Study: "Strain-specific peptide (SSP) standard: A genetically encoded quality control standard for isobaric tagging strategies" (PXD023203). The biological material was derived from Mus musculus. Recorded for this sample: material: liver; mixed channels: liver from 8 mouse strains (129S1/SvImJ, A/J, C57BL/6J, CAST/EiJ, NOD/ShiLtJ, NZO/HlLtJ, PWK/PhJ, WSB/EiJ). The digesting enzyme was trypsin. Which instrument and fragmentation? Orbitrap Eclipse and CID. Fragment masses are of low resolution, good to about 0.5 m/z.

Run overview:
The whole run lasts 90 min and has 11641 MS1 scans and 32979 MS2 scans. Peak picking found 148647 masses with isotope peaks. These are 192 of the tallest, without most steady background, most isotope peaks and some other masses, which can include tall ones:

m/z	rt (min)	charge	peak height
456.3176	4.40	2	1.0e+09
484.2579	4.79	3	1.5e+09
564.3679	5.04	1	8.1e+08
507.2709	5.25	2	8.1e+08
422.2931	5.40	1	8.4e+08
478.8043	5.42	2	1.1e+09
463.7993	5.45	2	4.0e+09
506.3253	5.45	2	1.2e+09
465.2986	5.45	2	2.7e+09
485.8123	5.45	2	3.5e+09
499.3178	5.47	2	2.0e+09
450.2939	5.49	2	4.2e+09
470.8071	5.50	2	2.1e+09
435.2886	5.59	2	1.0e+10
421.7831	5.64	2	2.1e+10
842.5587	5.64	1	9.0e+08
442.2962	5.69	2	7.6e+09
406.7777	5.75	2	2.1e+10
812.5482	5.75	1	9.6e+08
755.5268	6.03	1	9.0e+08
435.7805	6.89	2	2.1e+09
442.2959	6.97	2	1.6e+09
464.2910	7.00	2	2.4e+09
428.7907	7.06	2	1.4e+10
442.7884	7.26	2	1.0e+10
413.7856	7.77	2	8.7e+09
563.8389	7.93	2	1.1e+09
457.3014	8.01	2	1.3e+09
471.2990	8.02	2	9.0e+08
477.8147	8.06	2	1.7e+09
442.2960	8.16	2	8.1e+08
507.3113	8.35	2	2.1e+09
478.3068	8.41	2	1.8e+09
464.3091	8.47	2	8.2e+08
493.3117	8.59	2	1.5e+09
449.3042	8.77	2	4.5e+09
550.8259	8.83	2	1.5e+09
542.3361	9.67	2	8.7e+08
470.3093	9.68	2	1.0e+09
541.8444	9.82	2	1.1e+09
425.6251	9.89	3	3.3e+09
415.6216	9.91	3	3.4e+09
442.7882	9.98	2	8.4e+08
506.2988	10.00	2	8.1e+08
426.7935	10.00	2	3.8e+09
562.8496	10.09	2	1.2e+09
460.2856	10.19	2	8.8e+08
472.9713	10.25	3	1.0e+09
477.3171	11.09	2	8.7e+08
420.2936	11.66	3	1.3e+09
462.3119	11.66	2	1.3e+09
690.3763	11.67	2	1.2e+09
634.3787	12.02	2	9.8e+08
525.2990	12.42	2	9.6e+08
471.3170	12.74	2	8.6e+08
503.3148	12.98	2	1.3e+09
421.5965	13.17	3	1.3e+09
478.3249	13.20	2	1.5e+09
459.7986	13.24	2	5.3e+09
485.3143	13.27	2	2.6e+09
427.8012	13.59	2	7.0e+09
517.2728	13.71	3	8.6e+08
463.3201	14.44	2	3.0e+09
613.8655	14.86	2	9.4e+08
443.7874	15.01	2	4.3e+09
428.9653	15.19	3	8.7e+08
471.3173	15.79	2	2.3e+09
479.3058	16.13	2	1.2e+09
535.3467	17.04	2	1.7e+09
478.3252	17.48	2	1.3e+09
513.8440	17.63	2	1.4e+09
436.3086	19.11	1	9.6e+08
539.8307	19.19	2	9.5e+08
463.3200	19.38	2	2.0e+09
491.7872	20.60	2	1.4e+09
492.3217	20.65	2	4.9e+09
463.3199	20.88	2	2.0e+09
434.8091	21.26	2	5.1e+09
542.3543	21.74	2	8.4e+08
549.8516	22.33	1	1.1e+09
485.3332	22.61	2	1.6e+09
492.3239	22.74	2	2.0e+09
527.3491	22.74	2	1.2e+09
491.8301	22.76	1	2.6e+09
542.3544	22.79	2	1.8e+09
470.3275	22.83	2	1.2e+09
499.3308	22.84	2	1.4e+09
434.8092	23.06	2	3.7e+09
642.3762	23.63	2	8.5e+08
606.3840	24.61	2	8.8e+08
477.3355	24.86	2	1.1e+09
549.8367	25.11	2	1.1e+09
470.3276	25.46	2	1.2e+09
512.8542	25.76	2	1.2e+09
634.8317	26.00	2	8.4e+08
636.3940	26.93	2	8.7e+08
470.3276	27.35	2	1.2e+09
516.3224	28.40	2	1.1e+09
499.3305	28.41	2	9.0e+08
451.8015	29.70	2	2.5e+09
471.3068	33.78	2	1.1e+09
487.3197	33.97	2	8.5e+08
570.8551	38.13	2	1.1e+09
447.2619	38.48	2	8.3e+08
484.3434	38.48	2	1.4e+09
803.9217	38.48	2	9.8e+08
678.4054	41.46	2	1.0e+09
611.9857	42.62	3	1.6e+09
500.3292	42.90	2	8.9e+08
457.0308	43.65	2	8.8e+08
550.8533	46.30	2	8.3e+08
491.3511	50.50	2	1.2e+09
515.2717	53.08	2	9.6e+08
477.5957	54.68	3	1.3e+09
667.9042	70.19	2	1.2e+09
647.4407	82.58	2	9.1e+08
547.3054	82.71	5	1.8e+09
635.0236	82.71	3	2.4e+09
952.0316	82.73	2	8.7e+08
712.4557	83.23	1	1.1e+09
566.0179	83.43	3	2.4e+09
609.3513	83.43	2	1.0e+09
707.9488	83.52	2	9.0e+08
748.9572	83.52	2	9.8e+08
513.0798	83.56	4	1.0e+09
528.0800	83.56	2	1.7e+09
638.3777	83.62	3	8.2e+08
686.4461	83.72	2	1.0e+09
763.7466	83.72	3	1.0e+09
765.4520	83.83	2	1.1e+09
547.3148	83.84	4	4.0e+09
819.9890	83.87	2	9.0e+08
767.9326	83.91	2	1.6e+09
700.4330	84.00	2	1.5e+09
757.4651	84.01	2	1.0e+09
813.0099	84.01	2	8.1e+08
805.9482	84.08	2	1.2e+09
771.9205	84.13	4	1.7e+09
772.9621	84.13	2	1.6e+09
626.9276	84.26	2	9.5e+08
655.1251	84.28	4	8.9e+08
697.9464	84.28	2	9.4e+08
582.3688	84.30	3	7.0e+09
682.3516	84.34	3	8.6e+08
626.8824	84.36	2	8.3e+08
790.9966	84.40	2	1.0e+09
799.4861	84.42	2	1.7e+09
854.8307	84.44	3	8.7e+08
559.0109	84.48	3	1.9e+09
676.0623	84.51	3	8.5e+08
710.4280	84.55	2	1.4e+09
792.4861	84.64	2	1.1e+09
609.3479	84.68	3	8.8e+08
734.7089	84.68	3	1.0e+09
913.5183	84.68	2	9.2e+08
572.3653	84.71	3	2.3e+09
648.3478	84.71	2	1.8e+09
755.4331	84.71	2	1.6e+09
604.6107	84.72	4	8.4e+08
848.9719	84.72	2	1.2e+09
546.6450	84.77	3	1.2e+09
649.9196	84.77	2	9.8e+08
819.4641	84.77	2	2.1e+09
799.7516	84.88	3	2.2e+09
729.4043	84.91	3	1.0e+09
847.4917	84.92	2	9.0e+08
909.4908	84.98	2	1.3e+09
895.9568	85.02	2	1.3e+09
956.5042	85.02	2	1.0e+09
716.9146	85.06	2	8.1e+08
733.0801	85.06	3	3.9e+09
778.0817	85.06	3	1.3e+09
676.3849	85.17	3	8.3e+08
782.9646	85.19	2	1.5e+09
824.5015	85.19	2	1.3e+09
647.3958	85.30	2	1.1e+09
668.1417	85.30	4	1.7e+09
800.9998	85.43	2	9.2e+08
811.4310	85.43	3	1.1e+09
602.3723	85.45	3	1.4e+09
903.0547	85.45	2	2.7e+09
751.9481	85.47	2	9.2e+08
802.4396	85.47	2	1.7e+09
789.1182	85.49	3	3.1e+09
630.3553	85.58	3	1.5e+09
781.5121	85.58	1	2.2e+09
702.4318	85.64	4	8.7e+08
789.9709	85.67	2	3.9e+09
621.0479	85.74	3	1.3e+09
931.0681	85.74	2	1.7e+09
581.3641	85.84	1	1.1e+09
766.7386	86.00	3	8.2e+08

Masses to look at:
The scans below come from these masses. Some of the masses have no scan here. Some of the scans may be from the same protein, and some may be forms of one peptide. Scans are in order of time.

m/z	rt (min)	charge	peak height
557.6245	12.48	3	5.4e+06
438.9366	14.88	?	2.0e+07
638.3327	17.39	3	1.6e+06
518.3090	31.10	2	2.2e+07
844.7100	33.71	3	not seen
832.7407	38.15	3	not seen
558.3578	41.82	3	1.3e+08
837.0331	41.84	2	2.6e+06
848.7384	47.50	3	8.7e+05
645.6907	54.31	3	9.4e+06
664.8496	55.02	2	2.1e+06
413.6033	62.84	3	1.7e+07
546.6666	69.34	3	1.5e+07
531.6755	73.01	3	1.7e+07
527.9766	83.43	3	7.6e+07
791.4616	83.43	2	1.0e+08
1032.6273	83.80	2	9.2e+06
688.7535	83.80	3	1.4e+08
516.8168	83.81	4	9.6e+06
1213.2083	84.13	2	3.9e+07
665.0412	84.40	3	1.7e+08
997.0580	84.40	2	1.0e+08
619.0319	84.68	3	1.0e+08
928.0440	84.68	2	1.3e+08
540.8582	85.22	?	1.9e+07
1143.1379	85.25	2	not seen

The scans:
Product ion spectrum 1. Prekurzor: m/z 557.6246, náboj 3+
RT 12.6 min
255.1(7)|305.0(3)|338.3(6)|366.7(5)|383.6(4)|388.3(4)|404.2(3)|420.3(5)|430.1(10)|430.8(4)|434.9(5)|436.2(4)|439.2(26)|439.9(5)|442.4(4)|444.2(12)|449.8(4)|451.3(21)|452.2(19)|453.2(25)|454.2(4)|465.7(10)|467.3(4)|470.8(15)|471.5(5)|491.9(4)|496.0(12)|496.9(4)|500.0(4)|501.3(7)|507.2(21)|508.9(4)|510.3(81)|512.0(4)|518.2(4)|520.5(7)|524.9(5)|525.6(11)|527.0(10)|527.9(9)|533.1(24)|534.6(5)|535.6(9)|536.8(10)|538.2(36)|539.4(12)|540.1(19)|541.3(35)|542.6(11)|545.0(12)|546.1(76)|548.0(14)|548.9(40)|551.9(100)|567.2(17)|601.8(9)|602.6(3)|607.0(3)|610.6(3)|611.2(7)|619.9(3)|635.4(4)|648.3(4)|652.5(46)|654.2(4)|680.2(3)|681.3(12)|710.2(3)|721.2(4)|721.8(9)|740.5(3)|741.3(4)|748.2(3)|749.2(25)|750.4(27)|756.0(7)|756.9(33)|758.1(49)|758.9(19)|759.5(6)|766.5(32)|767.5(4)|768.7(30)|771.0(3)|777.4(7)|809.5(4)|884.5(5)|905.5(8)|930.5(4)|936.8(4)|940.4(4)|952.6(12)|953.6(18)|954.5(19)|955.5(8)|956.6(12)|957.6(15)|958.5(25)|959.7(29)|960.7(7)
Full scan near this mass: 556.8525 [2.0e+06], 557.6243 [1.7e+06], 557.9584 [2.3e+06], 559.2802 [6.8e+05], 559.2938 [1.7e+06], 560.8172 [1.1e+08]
Assignments: [(451.3, "y1 +K(+304.21)"), (538.2, "y2 +S"), (652.5, "y3 +N"), (766.5, "y4 +N"), (496.0, "y6²⁺ +SH"), (436.2, "b1 +(+304.21)-M"), (681.3, "b3 +MN"), (905.5, "b5 +SH"), (453.2, "b5²⁺"), (510.3, "b6²⁺ +N"), (750.4, "b4-H2O"), (567.2, "b2 or b7²⁺"), (551.9, "parent-H2O³⁺"), (767.5, "y4+i")]
Peptide matches:
  (+304.21)-MMNSHNNSK(+304.21) - 99%

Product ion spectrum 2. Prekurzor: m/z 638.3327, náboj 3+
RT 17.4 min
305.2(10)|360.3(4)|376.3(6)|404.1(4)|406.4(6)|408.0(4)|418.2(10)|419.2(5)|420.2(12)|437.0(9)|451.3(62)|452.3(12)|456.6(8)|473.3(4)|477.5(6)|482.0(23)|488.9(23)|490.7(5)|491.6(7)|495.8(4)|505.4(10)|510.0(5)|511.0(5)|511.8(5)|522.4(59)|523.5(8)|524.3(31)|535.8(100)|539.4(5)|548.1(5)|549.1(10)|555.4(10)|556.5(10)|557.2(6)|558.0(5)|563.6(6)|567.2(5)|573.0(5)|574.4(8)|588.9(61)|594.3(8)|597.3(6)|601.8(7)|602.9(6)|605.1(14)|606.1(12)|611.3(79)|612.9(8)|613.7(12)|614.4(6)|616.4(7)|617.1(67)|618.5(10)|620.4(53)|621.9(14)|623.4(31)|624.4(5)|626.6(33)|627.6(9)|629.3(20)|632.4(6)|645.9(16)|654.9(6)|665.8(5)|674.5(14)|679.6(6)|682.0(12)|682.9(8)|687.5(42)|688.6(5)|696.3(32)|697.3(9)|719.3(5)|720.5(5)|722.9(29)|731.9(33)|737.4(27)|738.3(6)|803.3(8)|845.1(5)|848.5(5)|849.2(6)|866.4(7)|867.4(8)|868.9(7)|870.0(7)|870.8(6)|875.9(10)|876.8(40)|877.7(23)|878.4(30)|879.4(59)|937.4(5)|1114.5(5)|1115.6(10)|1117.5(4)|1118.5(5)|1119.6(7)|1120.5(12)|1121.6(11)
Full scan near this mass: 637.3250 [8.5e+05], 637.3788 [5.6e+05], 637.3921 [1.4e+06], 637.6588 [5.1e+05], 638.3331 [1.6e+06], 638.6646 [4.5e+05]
Assignments: [(451.3, "y1 +K(+304.21)"), (522.4, "y2 +A"), (623.4, "y3 +T"), (737.4, "y4 +N"), (866.4, "y5 +E"), (937.4, "y6 +A"), (418.2, "b1 +(+304.21)-I"), (555.4, "b2 +H"), (488.9, "b6²⁺"), (524.3, "b7²⁺ +A"), (588.9, "b8²⁺ +E"), (645.9, "b9²⁺ +N"), (696.3, "b10²⁺ +T"), (731.9, "b11²⁺ +A"), (505.4, "y2-NH3"), (687.5, "b10-H2O²⁺"), (722.9, "b11-H2O²⁺"), (674.5, "a3"), (452.3, "y1+i"), (523.5, "y2+i"), (624.4, "y3+i"), (738.3, "y4+i")]
Peptide matches:
  (+304.21)-IHM(+15.99)GNCAENTAK(+304.21) - 99%

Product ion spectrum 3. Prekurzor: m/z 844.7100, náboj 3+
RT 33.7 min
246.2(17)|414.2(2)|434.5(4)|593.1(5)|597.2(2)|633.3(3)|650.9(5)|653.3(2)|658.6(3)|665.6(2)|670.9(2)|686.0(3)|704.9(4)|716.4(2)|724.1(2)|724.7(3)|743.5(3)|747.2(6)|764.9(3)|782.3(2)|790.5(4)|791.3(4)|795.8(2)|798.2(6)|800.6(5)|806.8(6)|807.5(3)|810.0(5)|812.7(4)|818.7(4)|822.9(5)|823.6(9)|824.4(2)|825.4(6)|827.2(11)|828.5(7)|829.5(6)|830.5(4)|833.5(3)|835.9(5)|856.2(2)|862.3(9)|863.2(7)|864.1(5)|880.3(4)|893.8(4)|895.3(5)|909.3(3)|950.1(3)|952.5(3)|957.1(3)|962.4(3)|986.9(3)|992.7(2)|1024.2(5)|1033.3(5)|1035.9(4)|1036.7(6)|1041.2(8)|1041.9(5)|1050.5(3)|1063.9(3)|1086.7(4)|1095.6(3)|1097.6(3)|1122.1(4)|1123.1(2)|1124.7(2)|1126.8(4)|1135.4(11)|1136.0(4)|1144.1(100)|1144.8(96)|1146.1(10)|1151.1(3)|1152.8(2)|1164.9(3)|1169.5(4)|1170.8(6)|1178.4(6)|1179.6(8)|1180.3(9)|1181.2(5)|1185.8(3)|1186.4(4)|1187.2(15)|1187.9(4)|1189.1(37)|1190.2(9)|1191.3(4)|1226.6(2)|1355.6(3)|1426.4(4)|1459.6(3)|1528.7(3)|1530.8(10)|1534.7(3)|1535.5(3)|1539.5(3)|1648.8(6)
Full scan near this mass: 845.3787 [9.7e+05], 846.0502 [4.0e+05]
Assignments: no ion series assigned
Peptide matches: no peptide assigned

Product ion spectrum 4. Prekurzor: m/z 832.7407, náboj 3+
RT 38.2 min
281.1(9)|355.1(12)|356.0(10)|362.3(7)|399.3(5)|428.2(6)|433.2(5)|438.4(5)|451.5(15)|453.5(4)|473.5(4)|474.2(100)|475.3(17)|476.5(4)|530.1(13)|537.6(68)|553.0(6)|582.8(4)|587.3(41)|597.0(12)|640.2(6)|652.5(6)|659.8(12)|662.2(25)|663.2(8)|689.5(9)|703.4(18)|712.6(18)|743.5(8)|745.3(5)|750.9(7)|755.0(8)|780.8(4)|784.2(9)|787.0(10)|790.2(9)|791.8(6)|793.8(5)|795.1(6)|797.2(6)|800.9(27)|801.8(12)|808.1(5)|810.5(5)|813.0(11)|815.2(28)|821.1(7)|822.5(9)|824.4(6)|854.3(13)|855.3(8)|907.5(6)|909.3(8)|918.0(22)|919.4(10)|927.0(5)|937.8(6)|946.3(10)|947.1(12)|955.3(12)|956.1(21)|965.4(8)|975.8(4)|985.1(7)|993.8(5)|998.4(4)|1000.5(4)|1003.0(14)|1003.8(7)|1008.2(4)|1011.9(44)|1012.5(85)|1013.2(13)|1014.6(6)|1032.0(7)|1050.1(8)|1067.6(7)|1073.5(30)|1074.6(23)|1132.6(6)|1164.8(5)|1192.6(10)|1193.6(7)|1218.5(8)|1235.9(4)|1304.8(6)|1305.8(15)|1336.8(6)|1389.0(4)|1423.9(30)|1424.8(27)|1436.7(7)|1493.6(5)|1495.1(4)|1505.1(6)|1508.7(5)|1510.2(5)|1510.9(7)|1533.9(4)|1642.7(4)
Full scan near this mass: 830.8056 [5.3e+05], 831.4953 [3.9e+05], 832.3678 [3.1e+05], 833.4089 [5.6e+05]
Assignments: [(474.2, "y4"), (662.2, "y6 +GM"), (790.2, "y7 +Q"), (1073.5, "y10 +P(+15.99)GL"), (537.6, "y10²⁺"), (1642.7, "y17"), (955.3, "y20²⁺ +PP(+15.99)G"), (362.3, "b1 +(+304.21)-G"), (587.3, "b4 +PAG"), (1192.6, "b11"), (597.0, "b11²⁺"), (1336.8, "b13 +SG"), (712.6, "b14²⁺ +S"), (918.0, "b18²⁺"), (1011.9, "b20²⁺ +GM"), (813.0, "y17-H2O²⁺"), (659.8, "b13-H2O²⁺"), (703.4, "b14-H2O²⁺"), (1003.0, "b20-H2O²⁺"), (854.3, "b7 or b17²⁺"), (946.3, "b19²⁺ or y20-H2O²⁺"), (475.3, "y4+i"), (663.2, "y6+i"), (1074.6, "y10+i"), (1193.6, "b11+i")]
Peptide matches:
  (+304.21)-GPAGPP(+15.99)GPP(+15.99)GASGSP(+15.99)GLQGMP(+15.99)GER - 65%
  anything else - 35%

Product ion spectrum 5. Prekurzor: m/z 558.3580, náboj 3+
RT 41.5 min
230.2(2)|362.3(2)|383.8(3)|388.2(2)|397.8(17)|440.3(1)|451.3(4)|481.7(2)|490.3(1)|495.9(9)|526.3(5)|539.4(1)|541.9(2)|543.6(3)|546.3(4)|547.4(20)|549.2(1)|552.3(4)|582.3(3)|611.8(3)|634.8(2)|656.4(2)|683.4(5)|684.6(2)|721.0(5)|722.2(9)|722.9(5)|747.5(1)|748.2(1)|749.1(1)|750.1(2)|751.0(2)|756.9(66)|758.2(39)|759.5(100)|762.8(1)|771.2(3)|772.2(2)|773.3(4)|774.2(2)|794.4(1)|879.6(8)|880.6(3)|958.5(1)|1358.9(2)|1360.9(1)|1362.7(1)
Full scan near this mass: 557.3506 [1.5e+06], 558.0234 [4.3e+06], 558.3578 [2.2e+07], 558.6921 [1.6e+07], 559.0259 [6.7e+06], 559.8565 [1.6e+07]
Assignments: [(451.3, "y1 +K(+304.21)"), (582.3, "y2 +M"), (683.4, "y3 +T"), (879.6, "y5 +PV"), (656.4, "y6²⁺ +K(+304.21)"), (397.8, "b2²⁺ +(+304.21)-GK(+304.21)"), (495.9, "b4²⁺ +PV"), (546.3, "b5²⁺ +T"), (611.8, "b6²⁺ +M"), (880.6, "y5+i")]
Peptide matches:
  (+304.21)-GK(+304.21)PVTMK(+304.21) - 90%

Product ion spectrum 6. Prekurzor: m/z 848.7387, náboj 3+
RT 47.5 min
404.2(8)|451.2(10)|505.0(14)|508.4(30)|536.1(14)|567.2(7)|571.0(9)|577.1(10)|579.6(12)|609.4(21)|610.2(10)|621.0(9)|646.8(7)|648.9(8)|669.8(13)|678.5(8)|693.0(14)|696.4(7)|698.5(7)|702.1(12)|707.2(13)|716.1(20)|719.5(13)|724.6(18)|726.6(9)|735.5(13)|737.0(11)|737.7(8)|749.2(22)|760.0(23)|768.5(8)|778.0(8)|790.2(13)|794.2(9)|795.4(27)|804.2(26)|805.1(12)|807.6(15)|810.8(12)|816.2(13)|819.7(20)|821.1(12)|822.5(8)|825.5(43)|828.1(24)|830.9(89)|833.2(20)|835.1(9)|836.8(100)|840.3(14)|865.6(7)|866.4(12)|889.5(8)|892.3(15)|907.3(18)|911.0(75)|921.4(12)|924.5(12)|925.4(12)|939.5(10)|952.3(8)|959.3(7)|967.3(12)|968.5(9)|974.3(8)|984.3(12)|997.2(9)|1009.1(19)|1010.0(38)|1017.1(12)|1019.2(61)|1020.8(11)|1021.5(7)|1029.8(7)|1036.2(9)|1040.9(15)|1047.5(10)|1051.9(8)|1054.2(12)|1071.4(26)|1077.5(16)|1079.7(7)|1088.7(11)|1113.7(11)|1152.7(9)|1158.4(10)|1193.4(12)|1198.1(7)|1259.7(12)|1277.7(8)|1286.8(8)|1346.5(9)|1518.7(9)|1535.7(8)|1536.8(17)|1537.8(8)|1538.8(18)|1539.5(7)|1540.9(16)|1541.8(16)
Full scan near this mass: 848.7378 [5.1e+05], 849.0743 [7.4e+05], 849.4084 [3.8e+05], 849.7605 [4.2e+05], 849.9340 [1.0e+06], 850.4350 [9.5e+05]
Assignments: [(508.4, "y2 +GK(+304.21)"), (609.4, "y3 +T"), (724.6, "y4 +D"), (825.5, "y5 +T"), (939.5, "y6 +N"), (1113.7, "y8 +SS"), (997.2, "y17²⁺"), (696.4, "b4"), (795.4, "b5 +V"), (924.5, "b6 +E"), (1259.7, "b9 +FST"), (1518.7, "b12 +S(+27.99)GS"), (760.0, "b12²⁺"), (911.0, "b15²⁺ +SNT"), (1019.2, "b17²⁺ +DT"), (1047.5, "b18²⁺ +G"), (678.5, "b4-H2O"), (1010.0, "b17-H2O²⁺")]
Peptide matches:
  (+304.21)-SC(+57.02)SGVEFSTS(+27.99)GSSNTDTGK(+304.21) - 35%
  (+304.21)-SC(+57.02)SGVEFSTSGS(+27.99)SNTDTGK(+304.21) - 30%
  (+304.21)-SC(+57.02)SGVEFST(+27.99)SGSSNTDTGK(+304.21) - 10%
  (+304.21)-SC(+57.02)SGVEFSTSGSS(+27.99)NTDTGK(+304.21) - 10%
  anything else - 15%
Positional isomers that this scan does not fully resolve.

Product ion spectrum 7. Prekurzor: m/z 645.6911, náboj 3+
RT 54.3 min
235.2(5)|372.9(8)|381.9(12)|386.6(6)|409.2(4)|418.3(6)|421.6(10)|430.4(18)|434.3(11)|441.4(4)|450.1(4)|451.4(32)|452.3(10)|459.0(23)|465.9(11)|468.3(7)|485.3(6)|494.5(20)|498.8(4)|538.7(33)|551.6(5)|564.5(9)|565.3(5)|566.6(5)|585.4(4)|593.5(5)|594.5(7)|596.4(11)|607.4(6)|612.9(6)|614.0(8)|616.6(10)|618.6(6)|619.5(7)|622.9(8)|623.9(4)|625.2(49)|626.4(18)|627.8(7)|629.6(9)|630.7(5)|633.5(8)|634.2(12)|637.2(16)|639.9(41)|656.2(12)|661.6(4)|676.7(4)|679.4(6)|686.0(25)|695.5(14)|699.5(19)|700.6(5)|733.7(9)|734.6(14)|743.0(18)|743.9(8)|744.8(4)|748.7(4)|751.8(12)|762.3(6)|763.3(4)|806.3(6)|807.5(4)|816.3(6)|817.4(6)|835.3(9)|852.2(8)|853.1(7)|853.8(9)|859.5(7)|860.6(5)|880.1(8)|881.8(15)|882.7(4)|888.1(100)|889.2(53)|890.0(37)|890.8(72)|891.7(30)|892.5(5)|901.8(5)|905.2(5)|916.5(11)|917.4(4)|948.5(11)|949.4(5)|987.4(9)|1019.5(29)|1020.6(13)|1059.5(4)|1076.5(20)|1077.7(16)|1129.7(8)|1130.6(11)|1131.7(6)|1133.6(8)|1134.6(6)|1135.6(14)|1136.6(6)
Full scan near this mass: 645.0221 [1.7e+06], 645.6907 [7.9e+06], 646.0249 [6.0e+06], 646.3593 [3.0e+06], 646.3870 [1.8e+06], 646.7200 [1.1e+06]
Assignments: [(451.4, "y1 +K(+304.21)"), (625.2, "y3 +SS"), (762.3, "y4 +H"), (381.9, "y4²⁺"), (859.5, "y5 +P"), (430.4, "y5²⁺"), (916.5, "y6 +G"), (459.0, "y6²⁺"), (987.4, "y7 +A"), (494.5, "y7²⁺"), (594.5, "y9²⁺ +SL"), (751.8, "y11²⁺ +WQ"), (835.3, "b4"), (948.5, "b5 +L"), (1019.5, "b6 +A"), (1076.5, "b7 +G"), (538.7, "b7²⁺"), (656.2, "b9²⁺ +PH"), (699.5, "b10²⁺ +S"), (607.4, "y3-H2O"), (817.4, "b4-H2O"), (434.3, "b1 or y1-NH3"), (639.9, "parent-H2O³⁺"), (452.3, "y1+i"), (626.4, "y3+i"), (917.4, "y6+i"), (949.4, "b5+i"), (1020.6, "b6+i"), (1077.7, "b7+i")]
Peptide matches:
  (+304.21)-EWQSLAGPHSSK(+304.21) - 99%

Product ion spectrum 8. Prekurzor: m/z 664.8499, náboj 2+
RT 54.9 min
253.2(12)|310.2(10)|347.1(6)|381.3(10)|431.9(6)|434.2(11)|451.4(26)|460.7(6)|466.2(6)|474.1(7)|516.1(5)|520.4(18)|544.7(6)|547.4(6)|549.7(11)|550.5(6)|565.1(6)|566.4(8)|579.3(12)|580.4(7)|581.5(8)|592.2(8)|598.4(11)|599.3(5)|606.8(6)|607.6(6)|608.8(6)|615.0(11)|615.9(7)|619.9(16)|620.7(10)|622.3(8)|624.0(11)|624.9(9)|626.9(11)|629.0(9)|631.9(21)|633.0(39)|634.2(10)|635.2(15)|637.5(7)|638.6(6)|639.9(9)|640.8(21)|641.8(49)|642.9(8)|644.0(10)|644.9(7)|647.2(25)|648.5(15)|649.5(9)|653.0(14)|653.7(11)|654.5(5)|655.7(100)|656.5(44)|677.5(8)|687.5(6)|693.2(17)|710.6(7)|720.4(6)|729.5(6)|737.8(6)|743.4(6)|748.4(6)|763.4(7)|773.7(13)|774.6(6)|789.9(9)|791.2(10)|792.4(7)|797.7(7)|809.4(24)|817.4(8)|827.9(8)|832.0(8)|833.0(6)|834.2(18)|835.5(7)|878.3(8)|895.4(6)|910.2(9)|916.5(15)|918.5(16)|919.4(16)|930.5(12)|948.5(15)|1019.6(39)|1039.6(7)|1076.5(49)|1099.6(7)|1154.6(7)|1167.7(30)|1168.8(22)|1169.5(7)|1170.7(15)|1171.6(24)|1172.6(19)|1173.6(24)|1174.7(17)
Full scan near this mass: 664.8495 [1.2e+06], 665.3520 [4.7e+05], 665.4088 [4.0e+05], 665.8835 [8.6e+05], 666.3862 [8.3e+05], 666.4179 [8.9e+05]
Compared with scan 7, this peptide measures about 606.37 Da lighter. Shared peaks include that scan's b4, b5, b6 and b7. Moved by the same mass: scan 7's y5 to 253.2 (y2 here), y6 to 310.2 (y3 here), y7 to 381.3 (y4 here).
Assignments: [(253.2, "y2 +PH"), (310.2, "y3 +G"), (381.3, "y4 +A"), (895.4, "y8"), (434.2, "b1 +(+304.21)-E"), (748.4, "b3 +WQ"), (835.5, "b4 +S"), (948.5, "b5 +L"), (1019.6, "b6 +A"), (1076.5, "b7 +G"), (1173.6, "b8 +P"), (878.3, "y8-NH3"), (817.4, "b4-H2O"), (930.5, "b5-H2O"), (720.4, "a3"), (655.7, "parent-H2O²⁺"), (1174.7, "b8+i")]
Peptide matches:
  (+304.21)-EWQSLAGPH - 99%

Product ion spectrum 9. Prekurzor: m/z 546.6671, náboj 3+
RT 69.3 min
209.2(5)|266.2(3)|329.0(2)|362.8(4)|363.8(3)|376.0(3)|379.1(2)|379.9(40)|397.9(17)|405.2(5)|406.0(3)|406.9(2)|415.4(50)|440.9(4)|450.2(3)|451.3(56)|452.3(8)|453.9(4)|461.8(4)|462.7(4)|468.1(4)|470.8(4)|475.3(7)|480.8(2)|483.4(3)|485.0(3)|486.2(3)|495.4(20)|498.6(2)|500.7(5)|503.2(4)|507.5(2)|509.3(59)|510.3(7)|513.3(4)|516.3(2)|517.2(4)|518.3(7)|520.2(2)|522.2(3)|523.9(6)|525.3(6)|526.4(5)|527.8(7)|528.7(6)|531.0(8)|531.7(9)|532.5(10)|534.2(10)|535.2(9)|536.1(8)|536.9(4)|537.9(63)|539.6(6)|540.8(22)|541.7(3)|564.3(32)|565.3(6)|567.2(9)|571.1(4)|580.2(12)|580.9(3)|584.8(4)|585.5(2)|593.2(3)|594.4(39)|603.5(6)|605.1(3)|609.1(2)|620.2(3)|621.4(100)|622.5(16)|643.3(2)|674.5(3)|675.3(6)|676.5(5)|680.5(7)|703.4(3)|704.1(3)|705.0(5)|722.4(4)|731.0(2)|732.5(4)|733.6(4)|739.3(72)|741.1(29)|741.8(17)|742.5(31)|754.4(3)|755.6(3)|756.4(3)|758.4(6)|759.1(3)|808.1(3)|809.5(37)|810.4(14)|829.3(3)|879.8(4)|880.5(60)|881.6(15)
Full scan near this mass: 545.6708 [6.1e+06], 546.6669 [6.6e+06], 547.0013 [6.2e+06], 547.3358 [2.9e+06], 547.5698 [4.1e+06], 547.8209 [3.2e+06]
Assignments: [(451.3, "y1 +K(+304.21)"), (564.3, "y2 +L"), (621.4, "y3 +G"), (379.9, "y4²⁺ +H"), (415.4, "y5²⁺ +A"), (567.2, "b2 +(+304.21)-YV"), (680.5, "b3 +L"), (809.5, "b4 +E"), (880.5, "b5 +A"), (509.3, "b6²⁺ +H"), (537.9, "b7²⁺ +G"), (594.4, "b8²⁺ +L"), (540.8, "parent-H2O³⁺"), (452.3, "y1+i"), (565.3, "y2+i"), (622.5, "y3+i"), (810.4, "b4+i"), (881.6, "b5+i")]
Peptide matches:
  (+304.21)-YVLEAHGLK(+304.21) - 99%

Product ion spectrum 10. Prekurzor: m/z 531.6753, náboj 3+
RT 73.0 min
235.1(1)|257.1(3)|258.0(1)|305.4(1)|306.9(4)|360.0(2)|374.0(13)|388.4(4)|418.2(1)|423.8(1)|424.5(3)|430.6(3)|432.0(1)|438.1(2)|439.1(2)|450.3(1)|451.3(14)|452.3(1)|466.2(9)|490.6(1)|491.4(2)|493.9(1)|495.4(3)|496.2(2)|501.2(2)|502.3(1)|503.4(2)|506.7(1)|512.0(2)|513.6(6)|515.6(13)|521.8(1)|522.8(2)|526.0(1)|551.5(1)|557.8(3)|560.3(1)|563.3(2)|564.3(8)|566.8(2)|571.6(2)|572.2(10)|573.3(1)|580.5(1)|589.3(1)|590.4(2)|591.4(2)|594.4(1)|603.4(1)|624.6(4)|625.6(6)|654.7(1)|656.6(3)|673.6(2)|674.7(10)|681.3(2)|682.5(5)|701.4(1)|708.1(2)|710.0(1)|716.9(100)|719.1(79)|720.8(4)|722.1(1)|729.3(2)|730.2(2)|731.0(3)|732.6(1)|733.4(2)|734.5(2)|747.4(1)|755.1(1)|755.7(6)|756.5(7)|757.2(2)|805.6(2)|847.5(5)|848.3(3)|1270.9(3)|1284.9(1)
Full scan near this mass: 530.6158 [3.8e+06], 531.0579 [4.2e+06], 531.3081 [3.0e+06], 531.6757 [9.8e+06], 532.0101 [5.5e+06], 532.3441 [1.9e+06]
Assignments: [(451.3, "y1 +K(+304.21)"), (564.3, "y2 +I"), (847.5, "y4 +PW"), (424.5, "y4²⁺"), (491.4, "b2 +(+304.21)-SV"), (374.0, "b4²⁺ +VR"), (515.6, "b6²⁺ +PW"), (572.2, "b7²⁺ or b3-H2O"), (452.3, "y1+i")]
Peptide matches:
  (+304.21)-SVVRPWIK(+304.21) - 98%

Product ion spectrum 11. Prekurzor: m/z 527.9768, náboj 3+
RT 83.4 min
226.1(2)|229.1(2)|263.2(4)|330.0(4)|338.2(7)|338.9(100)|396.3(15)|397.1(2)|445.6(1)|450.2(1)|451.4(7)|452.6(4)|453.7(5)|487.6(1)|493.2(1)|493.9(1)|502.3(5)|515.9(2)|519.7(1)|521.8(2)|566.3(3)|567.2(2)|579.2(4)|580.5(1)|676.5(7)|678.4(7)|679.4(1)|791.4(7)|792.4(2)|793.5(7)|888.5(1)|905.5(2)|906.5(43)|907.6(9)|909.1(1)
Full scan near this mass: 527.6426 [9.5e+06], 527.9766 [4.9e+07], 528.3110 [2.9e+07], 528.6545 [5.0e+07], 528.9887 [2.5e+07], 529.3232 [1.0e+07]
Assignments: [(451.4, "y1 +K(+304.21)"), (579.2, "y2 +Q"), (676.5, "y3 +P"), (338.9, "y3²⁺"), (678.4, "b3 +(+304.21)-MLE"), (906.5, "b5 +ID"), (453.7, "b5²⁺"), (502.3, "b6²⁺ +P"), (566.3, "b7²⁺ +Q"), (396.3, "y4²⁺ or b4²⁺"), (679.4, "b3+i"), (907.6, "b5+i")]
Peptide matches:
  (+304.21)-MLEIDPQK(+304.21) - 99%

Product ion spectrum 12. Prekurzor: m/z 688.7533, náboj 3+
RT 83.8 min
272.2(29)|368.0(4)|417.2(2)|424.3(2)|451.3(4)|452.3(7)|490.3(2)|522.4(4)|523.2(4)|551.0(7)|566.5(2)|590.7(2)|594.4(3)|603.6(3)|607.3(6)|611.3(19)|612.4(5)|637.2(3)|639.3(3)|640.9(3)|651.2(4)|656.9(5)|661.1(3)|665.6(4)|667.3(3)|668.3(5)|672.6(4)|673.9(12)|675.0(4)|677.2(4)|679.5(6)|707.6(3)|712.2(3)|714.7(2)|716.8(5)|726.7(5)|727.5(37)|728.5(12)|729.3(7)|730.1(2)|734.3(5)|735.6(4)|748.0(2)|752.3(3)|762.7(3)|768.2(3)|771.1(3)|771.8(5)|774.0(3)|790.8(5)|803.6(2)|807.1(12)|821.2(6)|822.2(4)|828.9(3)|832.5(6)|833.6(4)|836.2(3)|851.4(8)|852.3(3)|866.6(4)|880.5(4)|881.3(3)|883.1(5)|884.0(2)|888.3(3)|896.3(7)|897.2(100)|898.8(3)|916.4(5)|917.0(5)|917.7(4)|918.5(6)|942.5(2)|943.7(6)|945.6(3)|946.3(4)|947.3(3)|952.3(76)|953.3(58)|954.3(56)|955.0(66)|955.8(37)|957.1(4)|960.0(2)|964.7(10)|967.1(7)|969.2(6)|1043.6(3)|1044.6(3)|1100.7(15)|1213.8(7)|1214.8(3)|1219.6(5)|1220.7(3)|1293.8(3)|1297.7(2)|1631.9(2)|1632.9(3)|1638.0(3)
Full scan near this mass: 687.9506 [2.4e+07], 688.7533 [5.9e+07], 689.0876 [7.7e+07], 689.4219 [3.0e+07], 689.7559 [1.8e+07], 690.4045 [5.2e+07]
Assignments: [(272.2, "y2 +PR"), (611.3, "y5 +PIE"), (1043.6, "y6 +K(+304.21)"), (522.4, "y6²⁺"), (1100.7, "y7 +G"), (551.0, "y7²⁺"), (1213.8, "y8 +I"), (656.9, "y9²⁺ +V"), (707.6, "y10²⁺ +T"), (807.1, "y12²⁺ +AQ"), (452.3, "b1 +(+304.21)-F"), (752.3, "b4 +AQT"), (851.4, "b5 +V"), (964.7, "b6 +I"), (727.5, "b8²⁺ +GK(+304.21)"), (832.5, "b10²⁺ +PI"), (897.2, "b11²⁺ +E"), (945.6, "b12²⁺ +P"), (424.3, "a1"), (612.4, "y5+i"), (852.3, "b5+i"), (1214.8, "y8+i")]
Peptide matches:
  (+304.21)-FAQTVIGK(+304.21)PIEPR - 99%

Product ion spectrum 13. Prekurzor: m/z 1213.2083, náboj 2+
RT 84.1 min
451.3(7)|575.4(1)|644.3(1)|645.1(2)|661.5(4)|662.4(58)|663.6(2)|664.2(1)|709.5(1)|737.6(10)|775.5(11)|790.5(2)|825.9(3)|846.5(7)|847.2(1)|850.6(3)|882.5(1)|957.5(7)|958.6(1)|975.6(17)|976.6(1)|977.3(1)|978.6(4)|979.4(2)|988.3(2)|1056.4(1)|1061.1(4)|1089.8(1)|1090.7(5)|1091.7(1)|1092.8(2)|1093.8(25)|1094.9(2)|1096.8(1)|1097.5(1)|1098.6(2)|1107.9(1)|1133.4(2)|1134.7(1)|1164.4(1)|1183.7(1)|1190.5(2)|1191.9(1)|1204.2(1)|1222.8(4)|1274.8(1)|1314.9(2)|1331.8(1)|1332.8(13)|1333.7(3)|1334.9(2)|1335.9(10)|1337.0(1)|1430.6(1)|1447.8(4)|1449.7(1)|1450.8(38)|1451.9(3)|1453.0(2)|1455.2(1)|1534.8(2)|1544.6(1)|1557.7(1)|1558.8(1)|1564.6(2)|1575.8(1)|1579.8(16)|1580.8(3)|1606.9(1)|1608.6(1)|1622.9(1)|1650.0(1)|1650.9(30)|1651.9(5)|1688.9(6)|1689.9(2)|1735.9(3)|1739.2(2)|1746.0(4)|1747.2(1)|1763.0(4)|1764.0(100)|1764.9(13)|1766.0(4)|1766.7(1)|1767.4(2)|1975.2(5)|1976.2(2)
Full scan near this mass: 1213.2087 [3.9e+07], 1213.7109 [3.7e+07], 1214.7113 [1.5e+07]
Assignments: [(451.3, "y1 +K(+304.21)"), (662.4, "y3 +PN"), (775.5, "y4 +L"), (846.5, "y5 +A"), (975.6, "y6 +E"), (1090.7, "y7 +D"), (1332.8, "y9 +EI"), (1447.8, "y10 +D"), (1688.9, "y12 +LQ"), (737.6, "b1 +(+304.21)-K(+304.21)"), (850.6, "b2 +L"), (978.6, "b3 +Q"), (1093.8, "b4 +D"), (1222.8, "b5 +E"), (1335.9, "b6 +I"), (1450.8, "b7 +D"), (1579.8, "b8 +E"), (790.5, "b8²⁺"), (1650.9, "b9 +A"), (1764.0, "b10 +L"), (1975.2, "b12 +PN"), (957.5, "y6-H2O"), (1746.0, "b10-H2O"), (1735.9, "a10"), (976.6, "y6+i"), (979.4, "b3+i"), (1091.7, "y7+i"), (1094.9, "b4+i"), (1333.7, "y9+i"), (1337.0, "b6+i"), (1451.9, "b7+i"), (1580.8, "b8+i"), (1651.9, "b9+i"), (1689.9, "y12+i"), (1764.9, "b10+i"), (1976.2, "b12+i")]
Peptide matches:
  (+304.21)-K(+304.21)LQDEIDEALPNK(+304.21) - 99%

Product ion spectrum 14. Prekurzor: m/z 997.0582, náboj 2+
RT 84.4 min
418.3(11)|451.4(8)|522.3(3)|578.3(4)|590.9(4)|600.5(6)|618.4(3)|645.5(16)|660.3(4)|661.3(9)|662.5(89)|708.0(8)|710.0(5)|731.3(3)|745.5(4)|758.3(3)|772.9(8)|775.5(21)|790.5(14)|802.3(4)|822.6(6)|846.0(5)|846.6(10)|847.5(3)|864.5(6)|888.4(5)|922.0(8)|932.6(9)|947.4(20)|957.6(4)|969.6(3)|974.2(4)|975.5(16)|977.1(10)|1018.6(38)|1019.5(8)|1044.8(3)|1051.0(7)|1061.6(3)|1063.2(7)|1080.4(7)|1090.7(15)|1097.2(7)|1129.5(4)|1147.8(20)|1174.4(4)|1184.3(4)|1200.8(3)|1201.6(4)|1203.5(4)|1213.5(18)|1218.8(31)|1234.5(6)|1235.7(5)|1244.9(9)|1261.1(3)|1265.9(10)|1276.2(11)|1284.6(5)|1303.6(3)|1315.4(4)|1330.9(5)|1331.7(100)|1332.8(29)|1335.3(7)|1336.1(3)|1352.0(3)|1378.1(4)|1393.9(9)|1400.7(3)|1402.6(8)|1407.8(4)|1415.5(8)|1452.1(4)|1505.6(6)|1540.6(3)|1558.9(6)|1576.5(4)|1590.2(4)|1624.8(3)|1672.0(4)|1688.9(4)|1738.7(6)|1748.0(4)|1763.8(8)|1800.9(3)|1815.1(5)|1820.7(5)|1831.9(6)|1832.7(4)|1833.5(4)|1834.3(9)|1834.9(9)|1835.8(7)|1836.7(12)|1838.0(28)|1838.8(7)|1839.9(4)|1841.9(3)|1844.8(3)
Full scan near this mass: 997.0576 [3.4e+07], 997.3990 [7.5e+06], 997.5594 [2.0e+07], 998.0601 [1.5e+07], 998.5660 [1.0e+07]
Against scan 13, the neutral mass is about 432.30 Da lighter. Shared peaks include that scan's y1, y3, y4, y5, y6, y7 and y9. Shifted by that mass: that scan's b2 to 418.3 (b1 here), b4 to 661.3 (b3 here), b5 to 790.5 (b4 here), b7 to 1018.6 (b6 here), b9 to 1218.8 (b8 here).
Assignments: [(451.4, "y1 +K(+304.21)"), (662.5, "y3 +PN"), (775.5, "y4 +L"), (846.6, "y5 +A"), (975.5, "y6 +E"), (1090.7, "y7 +D"), (1332.8, "y9 +EI"), (418.3, "b1 +(+304.21)-L"), (661.3, "b3 +QD"), (790.5, "b4 +E"), (1018.6, "b6 +ID"), (1218.8, "b8 +EA"), (1331.7, "b9 +L"), (957.6, "y6-H2O"), (1558.9, "y11-NH3"), (1201.6, "b8-NH3"), (847.5, "y5+i"), (1019.5, "b6+i")]
Peptide matches:
  (+304.21)-LQDEIDEALPNK(+304.21) - 99%

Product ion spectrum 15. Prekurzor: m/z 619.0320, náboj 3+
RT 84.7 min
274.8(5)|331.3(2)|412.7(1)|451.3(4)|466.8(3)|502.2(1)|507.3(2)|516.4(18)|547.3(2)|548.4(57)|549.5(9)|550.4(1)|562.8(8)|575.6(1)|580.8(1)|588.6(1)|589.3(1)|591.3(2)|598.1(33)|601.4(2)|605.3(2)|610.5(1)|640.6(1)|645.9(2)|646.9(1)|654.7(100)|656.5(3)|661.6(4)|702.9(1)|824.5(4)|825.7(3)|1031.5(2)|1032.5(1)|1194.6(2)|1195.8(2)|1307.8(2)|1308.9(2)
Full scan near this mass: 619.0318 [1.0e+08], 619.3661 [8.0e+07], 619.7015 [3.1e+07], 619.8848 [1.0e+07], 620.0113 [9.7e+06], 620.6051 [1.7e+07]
Assignments: [(451.3, "y1 +K(+304.21)"), (548.4, "y2 +P"), (274.8, "y2²⁺"), (661.6, "y3 +I"), (331.3, "y3²⁺"), (824.5, "y4 +Y"), (466.8, "b6²⁺"), (1031.5, "b7 +V"), (516.4, "b7²⁺"), (1194.6, "b8 +Y"), (598.1, "b8²⁺"), (1307.8, "b9 +I"), (654.7, "b9²⁺"), (549.5, "y2+i"), (1032.5, "b7+i")]
Peptide matches:
  (+304.21)-DVELNGVYIPK(+304.21) - 90%

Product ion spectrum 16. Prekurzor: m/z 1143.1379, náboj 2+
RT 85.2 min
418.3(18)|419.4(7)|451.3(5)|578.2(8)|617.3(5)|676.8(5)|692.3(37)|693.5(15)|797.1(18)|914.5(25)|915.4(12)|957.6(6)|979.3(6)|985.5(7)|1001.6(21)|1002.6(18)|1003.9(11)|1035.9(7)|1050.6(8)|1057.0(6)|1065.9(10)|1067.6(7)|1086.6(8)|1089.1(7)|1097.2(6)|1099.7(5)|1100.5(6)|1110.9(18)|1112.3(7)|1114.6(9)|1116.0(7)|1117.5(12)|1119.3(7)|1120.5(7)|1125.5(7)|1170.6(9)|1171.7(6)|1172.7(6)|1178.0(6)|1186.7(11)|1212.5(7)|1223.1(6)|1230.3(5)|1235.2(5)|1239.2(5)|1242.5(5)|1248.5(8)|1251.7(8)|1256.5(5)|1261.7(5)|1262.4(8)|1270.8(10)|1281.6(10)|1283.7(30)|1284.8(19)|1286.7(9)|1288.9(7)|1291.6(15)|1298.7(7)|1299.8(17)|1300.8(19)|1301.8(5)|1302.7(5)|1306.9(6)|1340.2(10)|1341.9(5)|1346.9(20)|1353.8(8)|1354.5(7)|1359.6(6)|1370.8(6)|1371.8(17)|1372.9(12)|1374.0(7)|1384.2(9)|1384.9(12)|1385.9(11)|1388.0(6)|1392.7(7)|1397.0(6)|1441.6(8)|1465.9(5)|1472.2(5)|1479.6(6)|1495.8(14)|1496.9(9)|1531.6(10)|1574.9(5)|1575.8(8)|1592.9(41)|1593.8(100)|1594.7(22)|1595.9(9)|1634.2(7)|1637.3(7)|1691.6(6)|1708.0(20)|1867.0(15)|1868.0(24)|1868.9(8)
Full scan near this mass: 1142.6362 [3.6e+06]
Assignments: [(617.3, "y5"), (914.5, "y8 +PTV"), (1001.6, "y9 +S"), (1114.6, "y10 +I"), (1299.8, "y12 +NA"), (1495.8, "y14 +PV"), (1592.9, "y15 +P"), (797.1, "y15²⁺"), (1867.0, "y17 +C(+57.02)N"), (418.3, "b1 +(+304.21)-L"), (578.2, "b2 +C(+57.02)"), (692.3, "b3 +N"), (985.5, "b6 +PPV"), (1099.7, "b7 +N"), (1170.6, "b8 +A"), (1283.7, "b9 +I"), (1370.8, "b10 +S"), (1574.9, "y15-H2O"), (1575.8, "y15-NH3"), (1353.8, "b10-NH3"), (957.6, "a6"), (419.4, "b1+i"), (915.4, "y8+i"), (1171.7, "b8+i"), (1284.8, "b9+i"), (1496.9, "y14+i")]
Peptide matches:
  (+304.21)-LC(+57.02)NPPVNAISPTVITEVR via the M+1 peak - 98%

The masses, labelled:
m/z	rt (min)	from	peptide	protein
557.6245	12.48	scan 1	(+304.21)-MMNSHNNSK(+304.21)	Cyp3a11
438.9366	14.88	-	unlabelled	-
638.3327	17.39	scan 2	(+304.21)-IHM(+15.99)GNCAENTAK(+304.21)	Acat1
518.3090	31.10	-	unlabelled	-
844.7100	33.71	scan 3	unlabelled	-
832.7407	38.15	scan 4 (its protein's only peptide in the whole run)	(+304.21)-GPAGPP(+15.99)GPP(+15.99)GASGSP(+15.99)GLQGMP(+15.99)GER (uncertain)	Col3a1, if the peptide is right (rests on one peptide)
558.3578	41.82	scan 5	(+304.21)-GK(+304.21)PVTMK(+304.21)	Cyp3a11 (or a close relative)
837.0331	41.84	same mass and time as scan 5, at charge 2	(+304.21)-GK(+304.21)PVTMK(+304.21)	Cyp3a11 (or a close relative)
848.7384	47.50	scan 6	(+304.21)-SC(+57.02)SGVEFSTS(+27.99)GSSNTDTGK(+304.21) (site uncertain)	Vdac2
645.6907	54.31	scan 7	(+304.21)-EWQSLAGPHSSK(+304.21)	Ehhadh
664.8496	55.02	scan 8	(+304.21)-EWQSLAGPH	Ehhadh
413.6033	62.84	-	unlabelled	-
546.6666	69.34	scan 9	(+304.21)-YVLEAHGLK(+304.21)	Hal
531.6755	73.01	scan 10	(+304.21)-SVVRPWIK(+304.21)	Hal
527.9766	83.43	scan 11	(+304.21)-MLEIDPQK(+304.21)	Acat1
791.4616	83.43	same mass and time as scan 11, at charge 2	(+304.21)-MLEIDPQK(+304.21)	Acat1
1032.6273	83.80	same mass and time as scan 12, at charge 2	(+304.21)-FAQTVIGK(+304.21)PIEPR	Ehhadh
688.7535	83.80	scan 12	(+304.21)-FAQTVIGK(+304.21)PIEPR	Ehhadh
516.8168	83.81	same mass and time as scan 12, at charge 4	(+304.21)-FAQTVIGK(+304.21)PIEPR	Ehhadh
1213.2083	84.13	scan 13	(+304.21)-K(+304.21)LQDEIDEALPNK(+304.21)	Cyp3a11
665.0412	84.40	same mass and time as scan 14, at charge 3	(+304.21)-LQDEIDEALPNK(+304.21)	Cyp3a11
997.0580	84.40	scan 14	(+304.21)-LQDEIDEALPNK(+304.21)	Cyp3a11
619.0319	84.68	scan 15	(+304.21)-DVELNGVYIPK(+304.21)	Cyp3a11 (or a close relative)
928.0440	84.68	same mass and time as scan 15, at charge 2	(+304.21)-DVELNGVYIPK(+304.21)	Cyp3a11 (or a close relative)
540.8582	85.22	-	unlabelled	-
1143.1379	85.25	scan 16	(+304.21)-LC(+57.02)NPPVNAISPTVITEVR via the M+1 peak	Ehhadh

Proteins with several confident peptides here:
- Scans 1, 5, 13, 14 and 15: 5 peptides of Cytochrome P450 3A11 (Cyp3a11, Q64459). These scans cover residues 167-173, 275-283, 331-343 and 381-391 of its 504 residues. 2 of the peptides could also come from a close relative.
- Scans 2 and 11: 2 peptides of Acetyl-CoA acetyltransferase, mitochondrial (Acat1, Q8QZT1). These scans cover residues 188-199 and 363-370 of its 424 residues.
- Scans 7, 8, 12 and 16: 4 peptides of Peroxisomal bifunctional enzyme (Ehhadh, Q9DBM2). These scans cover residues 16-33, 182-194 and 706-717 of its 718 residues.
- Scans 9 and 10: 2 peptides of Histidine ammonia-lyase (Hal, P35492). These scans cover residues 285-293 and 585-592 of its 657 residues.